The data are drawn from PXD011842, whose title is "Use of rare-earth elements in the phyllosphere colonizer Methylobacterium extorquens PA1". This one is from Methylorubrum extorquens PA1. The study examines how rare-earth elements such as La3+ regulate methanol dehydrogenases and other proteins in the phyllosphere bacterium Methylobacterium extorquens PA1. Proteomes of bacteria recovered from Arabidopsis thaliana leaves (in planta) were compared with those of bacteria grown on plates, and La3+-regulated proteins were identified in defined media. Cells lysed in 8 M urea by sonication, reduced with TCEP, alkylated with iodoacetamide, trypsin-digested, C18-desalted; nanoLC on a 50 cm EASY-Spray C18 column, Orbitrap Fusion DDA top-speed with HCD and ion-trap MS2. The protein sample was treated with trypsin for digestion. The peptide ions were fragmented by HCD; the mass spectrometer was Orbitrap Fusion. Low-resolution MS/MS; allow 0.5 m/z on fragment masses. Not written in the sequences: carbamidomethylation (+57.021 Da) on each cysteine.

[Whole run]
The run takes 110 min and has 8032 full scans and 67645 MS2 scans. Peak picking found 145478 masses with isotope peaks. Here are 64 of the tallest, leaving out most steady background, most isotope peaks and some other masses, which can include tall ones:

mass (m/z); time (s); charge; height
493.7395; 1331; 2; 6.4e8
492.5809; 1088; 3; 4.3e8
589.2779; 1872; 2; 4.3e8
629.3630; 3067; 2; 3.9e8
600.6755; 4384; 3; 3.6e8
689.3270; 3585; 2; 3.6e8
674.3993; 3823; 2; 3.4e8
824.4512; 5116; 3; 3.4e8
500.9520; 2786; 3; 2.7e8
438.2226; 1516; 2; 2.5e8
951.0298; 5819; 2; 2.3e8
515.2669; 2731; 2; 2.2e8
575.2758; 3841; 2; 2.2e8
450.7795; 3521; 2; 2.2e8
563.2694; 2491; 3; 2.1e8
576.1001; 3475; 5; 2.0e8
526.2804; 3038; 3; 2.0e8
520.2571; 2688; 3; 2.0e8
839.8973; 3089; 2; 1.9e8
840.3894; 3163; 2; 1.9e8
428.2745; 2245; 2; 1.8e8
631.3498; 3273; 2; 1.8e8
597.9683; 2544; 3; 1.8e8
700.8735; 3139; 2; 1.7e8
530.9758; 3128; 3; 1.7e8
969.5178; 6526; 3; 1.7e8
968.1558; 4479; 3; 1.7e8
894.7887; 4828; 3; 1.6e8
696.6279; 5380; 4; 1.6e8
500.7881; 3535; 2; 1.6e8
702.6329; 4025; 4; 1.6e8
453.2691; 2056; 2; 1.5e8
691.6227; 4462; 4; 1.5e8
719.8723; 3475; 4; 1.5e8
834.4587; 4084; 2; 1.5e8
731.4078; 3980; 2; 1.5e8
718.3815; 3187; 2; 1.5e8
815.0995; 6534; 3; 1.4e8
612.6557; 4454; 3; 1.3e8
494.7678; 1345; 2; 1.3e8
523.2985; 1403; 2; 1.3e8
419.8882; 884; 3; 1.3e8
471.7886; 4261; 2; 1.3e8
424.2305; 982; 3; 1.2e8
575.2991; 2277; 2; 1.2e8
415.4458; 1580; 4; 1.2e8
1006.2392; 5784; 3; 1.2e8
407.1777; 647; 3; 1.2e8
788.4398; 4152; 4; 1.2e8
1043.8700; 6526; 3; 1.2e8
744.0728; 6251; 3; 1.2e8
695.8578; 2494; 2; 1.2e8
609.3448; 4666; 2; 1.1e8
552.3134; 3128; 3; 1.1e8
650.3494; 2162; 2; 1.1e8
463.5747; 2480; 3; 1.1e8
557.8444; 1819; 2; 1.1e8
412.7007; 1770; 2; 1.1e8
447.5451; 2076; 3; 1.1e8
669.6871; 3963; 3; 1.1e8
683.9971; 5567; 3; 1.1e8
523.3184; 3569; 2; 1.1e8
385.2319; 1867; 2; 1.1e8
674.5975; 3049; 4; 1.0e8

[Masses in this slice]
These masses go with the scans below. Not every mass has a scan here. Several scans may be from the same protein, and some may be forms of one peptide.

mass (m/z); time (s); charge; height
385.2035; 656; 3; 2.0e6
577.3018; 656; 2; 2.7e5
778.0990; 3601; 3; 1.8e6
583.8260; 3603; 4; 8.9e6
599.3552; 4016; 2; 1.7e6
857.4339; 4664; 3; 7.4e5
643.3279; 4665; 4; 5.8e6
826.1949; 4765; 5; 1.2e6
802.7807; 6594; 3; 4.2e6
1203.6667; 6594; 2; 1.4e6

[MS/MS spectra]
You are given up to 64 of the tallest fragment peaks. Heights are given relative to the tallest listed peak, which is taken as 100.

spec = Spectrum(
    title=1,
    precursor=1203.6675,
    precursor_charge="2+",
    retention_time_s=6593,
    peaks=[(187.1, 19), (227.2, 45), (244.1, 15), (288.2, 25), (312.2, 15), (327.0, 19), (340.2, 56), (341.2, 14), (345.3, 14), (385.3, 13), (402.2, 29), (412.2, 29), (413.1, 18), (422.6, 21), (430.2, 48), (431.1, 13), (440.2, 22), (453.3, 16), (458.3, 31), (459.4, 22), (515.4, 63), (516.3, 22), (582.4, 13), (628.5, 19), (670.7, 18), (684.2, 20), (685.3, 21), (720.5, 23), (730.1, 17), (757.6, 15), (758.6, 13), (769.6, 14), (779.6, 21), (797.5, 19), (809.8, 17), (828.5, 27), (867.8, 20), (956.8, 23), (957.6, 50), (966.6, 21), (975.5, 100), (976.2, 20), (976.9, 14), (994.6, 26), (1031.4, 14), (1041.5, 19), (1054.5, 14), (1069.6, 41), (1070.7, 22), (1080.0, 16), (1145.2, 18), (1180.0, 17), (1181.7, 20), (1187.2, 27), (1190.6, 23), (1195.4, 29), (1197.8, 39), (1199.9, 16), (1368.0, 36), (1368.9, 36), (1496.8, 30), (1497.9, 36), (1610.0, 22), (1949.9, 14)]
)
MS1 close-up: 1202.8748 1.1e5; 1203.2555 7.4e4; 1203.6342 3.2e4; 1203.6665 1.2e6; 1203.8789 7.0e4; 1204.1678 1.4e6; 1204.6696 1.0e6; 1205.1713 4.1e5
Call: TGEGLPELLEGLQLQAEILNLR
Confidence in the match: very high
Other contenders: none close
From: Translation initiation factor IF-2 (infB, A0A2N9AQR3, Methylorubrum extorquens)
Ions assigned:
402.2: y3
515.4: y4
628.5: y5
757.6: y6
828.5: y7
956.8: y8
1069.6: y9
1197.8: y10
1368.0: y12
1496.8: y13
1610.0: y14
975.5: y17^2
345.3: b4
458.3: b5
684.2: b7
797.5: b8
385.3: y3-NH3
327.0: b4-H2O
440.2: b5-H2O
779.6: b8-H2O
430.2: a5
769.6: a8
1181.7: a12
288.2: b3 or y2
516.3: y4+i
1070.7: y9+i
1368.9: y12+i

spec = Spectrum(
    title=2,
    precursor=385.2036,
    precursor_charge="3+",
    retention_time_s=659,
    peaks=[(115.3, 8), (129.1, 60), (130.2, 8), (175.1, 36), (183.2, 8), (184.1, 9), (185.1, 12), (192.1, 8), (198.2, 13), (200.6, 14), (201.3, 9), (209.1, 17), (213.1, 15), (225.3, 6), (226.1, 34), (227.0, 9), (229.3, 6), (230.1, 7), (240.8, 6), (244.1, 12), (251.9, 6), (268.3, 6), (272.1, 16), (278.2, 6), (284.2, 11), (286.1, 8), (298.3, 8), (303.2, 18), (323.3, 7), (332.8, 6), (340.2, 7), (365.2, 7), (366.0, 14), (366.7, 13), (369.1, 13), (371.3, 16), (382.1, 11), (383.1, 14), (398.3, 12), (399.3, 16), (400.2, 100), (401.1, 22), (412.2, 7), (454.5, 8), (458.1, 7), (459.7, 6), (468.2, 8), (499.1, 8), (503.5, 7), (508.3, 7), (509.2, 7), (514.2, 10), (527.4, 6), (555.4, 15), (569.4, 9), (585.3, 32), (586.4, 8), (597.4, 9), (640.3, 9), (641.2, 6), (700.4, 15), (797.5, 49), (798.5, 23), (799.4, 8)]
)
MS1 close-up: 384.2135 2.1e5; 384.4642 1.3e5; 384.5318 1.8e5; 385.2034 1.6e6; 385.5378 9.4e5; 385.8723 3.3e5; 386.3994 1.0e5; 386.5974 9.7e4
Call: IDKPDANPQR
Confidence in the match: very high
Other contenders: none close
From: Translation initiation factor IF-2 (infB, A0A2N9AQR3, Methylorubrum extorquens)
Ions assigned:
175.1: y1
303.2: y2
400.2: y3
200.6: y3^2
514.2: y4
585.3: y5
700.4: y6
797.5: y7
399.3: y7^2
229.3: b2
569.4: b5
640.3: b6
340.2: b3-NH3
401.1: y3+i
586.4: y5+i
798.5: y7+i

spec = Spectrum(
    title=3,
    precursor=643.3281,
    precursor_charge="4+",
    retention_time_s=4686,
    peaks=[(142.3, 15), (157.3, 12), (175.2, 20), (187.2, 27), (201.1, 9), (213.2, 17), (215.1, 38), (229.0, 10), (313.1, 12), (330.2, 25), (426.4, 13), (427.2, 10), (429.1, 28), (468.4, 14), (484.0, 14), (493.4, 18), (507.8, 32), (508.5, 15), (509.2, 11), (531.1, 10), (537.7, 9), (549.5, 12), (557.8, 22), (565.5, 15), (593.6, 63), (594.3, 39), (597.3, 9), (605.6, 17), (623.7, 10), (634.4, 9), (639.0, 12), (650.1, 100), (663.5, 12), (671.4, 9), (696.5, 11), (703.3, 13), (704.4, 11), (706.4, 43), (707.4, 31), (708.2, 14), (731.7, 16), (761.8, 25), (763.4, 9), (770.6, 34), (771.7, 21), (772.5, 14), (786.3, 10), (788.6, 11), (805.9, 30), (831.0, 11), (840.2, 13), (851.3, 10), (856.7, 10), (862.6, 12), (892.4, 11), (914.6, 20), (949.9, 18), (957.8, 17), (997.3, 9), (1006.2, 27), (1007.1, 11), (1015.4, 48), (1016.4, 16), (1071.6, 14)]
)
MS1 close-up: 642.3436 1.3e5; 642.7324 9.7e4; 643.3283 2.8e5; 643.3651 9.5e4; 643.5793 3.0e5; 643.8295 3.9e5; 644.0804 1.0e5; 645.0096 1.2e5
Call: ITDVIDSDTAQLIAEEMGHTVRR
Confidence in the match: very high
Other contenders: none close
From: Translation initiation factor IF-2 (infB, A0A2N9AQR3, Methylorubrum extorquens)
Ions assigned:
175.2: y1
493.4: y8^2
593.6: y10^2
650.1: y11^2
706.4: y12^2
770.6: y13^2
805.9: y14^2
856.7: y15^2
957.8: y17^2
1015.4: y18^2
786.3: y21^3
215.1: b2
330.2: b3
187.2: a2
429.1: b4 or y7^2

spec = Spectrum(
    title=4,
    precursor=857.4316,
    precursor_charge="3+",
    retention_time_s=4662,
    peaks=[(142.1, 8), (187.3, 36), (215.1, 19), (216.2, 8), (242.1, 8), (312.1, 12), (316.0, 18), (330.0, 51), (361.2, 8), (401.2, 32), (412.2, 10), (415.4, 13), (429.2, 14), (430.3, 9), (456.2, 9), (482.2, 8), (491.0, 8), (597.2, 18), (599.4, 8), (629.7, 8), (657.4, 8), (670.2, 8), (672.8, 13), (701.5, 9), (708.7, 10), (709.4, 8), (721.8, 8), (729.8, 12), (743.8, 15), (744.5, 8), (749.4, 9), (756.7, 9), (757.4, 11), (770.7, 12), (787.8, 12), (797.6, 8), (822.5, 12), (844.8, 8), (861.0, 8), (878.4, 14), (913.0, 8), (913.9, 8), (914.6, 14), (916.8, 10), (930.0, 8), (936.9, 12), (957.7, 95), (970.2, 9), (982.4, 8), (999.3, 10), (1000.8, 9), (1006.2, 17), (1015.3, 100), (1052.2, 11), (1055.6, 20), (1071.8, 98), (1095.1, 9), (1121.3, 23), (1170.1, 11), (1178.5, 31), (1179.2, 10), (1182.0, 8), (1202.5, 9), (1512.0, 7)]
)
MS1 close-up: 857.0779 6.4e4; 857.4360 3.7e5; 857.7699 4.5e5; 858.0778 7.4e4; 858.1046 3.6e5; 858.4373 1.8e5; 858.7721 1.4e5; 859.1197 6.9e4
The same neutral mass as scan 3, in a different charge state and at about the same time. Recurring here: that scan's b2, b3, y13^2, y17^2 and y18^2.
Call: ITDVIDSDTAQLIAEEMGHTVRR
Confidence in the match: high
Other contenders: none close
From: Translation initiation factor IF-2 (infB, A0A2N9AQR3, Methylorubrum extorquens)
Ions assigned:
770.7: y13^2
957.7: y17^2
1015.3: y18^2
1071.8: y19^2
1121.3: y20^2
1178.5: y21^2
215.1: b2
330.0: b3
429.2: b4
657.4: b6
744.5: b7
1006.2: y18-H2O^2
312.1: b3-H2O
187.3: a2
401.2: a4
412.2: y3-H2O or b4-NH3

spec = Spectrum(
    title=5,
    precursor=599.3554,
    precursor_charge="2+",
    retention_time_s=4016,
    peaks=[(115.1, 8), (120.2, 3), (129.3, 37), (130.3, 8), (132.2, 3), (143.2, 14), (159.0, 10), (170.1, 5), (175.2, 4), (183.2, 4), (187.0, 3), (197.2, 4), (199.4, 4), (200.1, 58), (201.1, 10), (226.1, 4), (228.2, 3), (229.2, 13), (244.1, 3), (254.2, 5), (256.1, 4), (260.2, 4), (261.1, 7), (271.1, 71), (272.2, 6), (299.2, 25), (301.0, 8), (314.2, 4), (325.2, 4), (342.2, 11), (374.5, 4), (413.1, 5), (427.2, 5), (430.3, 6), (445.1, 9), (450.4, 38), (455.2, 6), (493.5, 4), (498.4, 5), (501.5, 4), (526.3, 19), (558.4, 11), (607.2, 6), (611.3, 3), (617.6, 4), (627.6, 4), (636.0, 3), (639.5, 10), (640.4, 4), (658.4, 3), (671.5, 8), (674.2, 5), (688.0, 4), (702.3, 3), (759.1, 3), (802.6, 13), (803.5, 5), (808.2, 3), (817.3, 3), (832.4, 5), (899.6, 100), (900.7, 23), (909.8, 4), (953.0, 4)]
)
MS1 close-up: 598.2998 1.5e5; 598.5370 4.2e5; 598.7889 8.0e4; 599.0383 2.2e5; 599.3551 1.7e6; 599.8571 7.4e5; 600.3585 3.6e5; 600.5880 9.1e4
Call: AAGVPMIIAINK
Confidence in the match: very high
Other contenders: none close
From: Translation initiation factor IF-2 (infB, A0A2N9AQR3, Methylorubrum extorquens)
Ions assigned:
261.1: y2
445.1: y4
558.4: y5
671.5: y6
802.6: y7
899.6: y8
450.4: y8^2
143.2: b2
200.1: b3
299.2: b4
129.3: y1-H2O
244.1: y2-NH3
427.2: y4-H2O
115.1: a2
271.1: a4
803.5: y7+i
900.7: y8+i

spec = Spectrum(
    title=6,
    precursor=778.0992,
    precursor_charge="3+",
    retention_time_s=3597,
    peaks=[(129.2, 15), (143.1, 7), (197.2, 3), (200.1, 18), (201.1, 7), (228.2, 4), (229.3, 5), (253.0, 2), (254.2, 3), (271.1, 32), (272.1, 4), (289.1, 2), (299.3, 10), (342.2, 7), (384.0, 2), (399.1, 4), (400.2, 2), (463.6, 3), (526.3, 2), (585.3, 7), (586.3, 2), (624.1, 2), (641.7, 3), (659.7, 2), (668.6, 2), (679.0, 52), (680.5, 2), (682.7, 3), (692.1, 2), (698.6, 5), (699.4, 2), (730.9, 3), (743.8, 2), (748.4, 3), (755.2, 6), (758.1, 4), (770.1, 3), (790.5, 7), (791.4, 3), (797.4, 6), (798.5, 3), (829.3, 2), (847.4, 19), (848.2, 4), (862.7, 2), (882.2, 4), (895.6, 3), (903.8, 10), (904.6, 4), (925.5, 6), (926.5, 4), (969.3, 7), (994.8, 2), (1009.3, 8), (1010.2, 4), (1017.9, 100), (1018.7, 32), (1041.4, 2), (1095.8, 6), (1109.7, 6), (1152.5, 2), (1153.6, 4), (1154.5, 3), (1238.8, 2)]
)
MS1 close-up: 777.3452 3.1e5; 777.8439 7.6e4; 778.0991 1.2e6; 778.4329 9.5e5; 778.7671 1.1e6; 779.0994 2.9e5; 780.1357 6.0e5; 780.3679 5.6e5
Relative to scan 5, the neutral mass is about 1134.58 Da heavier. Recurring here: scan 5's b2, b3 and b4. Moved by the same mass, divided by the ion's charge: that scan's y8^2 to 1017.9 (y18^2 here).
Call: AAGVPMIIAINKIDKPDANPQR
Confidence in the match: very high
Other contenders: none close
From: Translation initiation factor IF-2 (infB, A0A2N9AQR3, Methylorubrum extorquens)
Ions assigned:
585.3: y5
797.4: y7
925.5: y8
1153.6: y10
698.6: y12^2
790.5: y14^2
847.4: y15^2
903.8: y16^2
1017.9: y18^2
679.0: y18^3
1095.8: y20^2
143.1: b2
200.1: b3
299.3: b4
526.3: b11^2
586.3: y5+i
798.5: y7+i
926.5: y8+i
1154.5: y10+i

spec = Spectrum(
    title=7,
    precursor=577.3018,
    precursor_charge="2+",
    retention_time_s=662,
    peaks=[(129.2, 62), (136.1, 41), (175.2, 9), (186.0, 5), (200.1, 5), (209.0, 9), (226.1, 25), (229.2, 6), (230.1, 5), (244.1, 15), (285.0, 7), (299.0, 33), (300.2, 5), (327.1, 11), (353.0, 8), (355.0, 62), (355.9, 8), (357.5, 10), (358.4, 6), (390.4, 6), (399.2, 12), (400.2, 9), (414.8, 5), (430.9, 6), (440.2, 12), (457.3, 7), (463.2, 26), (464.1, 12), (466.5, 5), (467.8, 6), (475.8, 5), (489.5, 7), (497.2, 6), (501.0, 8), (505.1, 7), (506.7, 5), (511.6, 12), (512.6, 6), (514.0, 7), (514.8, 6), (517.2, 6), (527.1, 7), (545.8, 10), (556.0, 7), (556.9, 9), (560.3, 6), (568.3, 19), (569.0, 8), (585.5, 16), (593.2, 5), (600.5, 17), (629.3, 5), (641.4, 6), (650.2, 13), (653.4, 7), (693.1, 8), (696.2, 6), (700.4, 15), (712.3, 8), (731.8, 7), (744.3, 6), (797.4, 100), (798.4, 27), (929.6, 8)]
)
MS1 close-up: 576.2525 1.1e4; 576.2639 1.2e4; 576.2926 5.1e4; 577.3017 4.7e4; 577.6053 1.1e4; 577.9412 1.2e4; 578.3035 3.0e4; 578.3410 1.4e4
Same neutral mass as scan 2, in a different charge state and at about the same time. Recurring here: scan 2's b2, y1, y5, y6, y7 and y7^2.
Call: IDKPDANPQR
Confidence in the match: very high
Other contenders: none close
From: Translation initiation factor IF-2 (infB, A0A2N9AQR3, Methylorubrum extorquens)
Ions assigned:
175.2: y1
585.5: y5
700.4: y6
797.4: y7
399.2: y7^2
463.2: y8^2
229.2: b2
798.4: y7+i

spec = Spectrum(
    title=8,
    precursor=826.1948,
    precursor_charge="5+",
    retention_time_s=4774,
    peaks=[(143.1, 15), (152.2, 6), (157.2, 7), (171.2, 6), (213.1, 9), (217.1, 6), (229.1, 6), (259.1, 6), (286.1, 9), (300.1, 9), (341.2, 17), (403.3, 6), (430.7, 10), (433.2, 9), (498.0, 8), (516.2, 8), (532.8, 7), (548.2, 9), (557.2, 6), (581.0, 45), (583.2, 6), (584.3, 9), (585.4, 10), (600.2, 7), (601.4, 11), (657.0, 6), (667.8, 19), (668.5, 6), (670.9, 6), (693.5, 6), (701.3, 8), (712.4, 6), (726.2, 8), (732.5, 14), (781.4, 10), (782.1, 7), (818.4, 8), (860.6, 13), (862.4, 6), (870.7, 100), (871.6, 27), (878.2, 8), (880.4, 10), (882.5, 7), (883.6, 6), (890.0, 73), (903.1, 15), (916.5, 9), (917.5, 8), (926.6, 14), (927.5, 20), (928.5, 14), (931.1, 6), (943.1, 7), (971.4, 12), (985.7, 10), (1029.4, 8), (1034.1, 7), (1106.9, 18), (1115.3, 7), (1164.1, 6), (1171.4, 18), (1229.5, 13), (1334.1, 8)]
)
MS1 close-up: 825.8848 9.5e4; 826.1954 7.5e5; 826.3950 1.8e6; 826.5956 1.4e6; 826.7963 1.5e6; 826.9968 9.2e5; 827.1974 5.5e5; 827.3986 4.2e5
Call: VAESDVEEGLTSDEPDLEEDLDPRPPVVTIMGHVDHGK
Confidence in the match: high
Other contenders: none close
From: Translation initiation factor IF-2 (infB, A0A2N9AQR3, Methylorubrum extorquens)
Ions assigned:
341.2: y3
880.4: y8
870.7: y16^2
1106.9: y20^2
1171.4: y21^2
781.4: y21^3
300.1: b3
601.4: b6
916.5: b9
1029.4: b10
862.4: y8-H2O
583.2: b6-H2O
712.4: b7-H2O
143.1: a2

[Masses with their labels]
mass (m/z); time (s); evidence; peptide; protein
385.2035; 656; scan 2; IDKPDANPQR; infB
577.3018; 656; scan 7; IDKPDANPQR; infB
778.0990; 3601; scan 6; AAGVPMIIAINKIDKPDANPQR; infB
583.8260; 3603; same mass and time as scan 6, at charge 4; AAGVPMIIAINKIDKPDANPQR; infB
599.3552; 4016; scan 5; AAGVPMIIAINK; infB
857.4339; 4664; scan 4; ITDVIDSDTAQLIAEEMGHTVRR; infB
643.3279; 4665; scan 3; ITDVIDSDTAQLIAEEMGHTVRR; infB
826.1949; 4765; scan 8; VAESDVEEGLTSDEPDLEEDLDPRPPVVTIMGHVDHGK; infB
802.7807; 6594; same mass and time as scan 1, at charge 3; TGEGLPELLEGLQLQAEILNLR; infB
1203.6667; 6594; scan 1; TGEGLPELLEGLQLQAEILNLR; infB

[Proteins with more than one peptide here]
- Scans 1, 2, 3, 4, 5, 6, 7 and 8: 6 peptides of Translation initiation factor IF-2 (infB, A0A2N9AQR3, Methylorubrum extorquens). These scans cover residues 440-500, 585-606 and 634-655 of its 989 residues.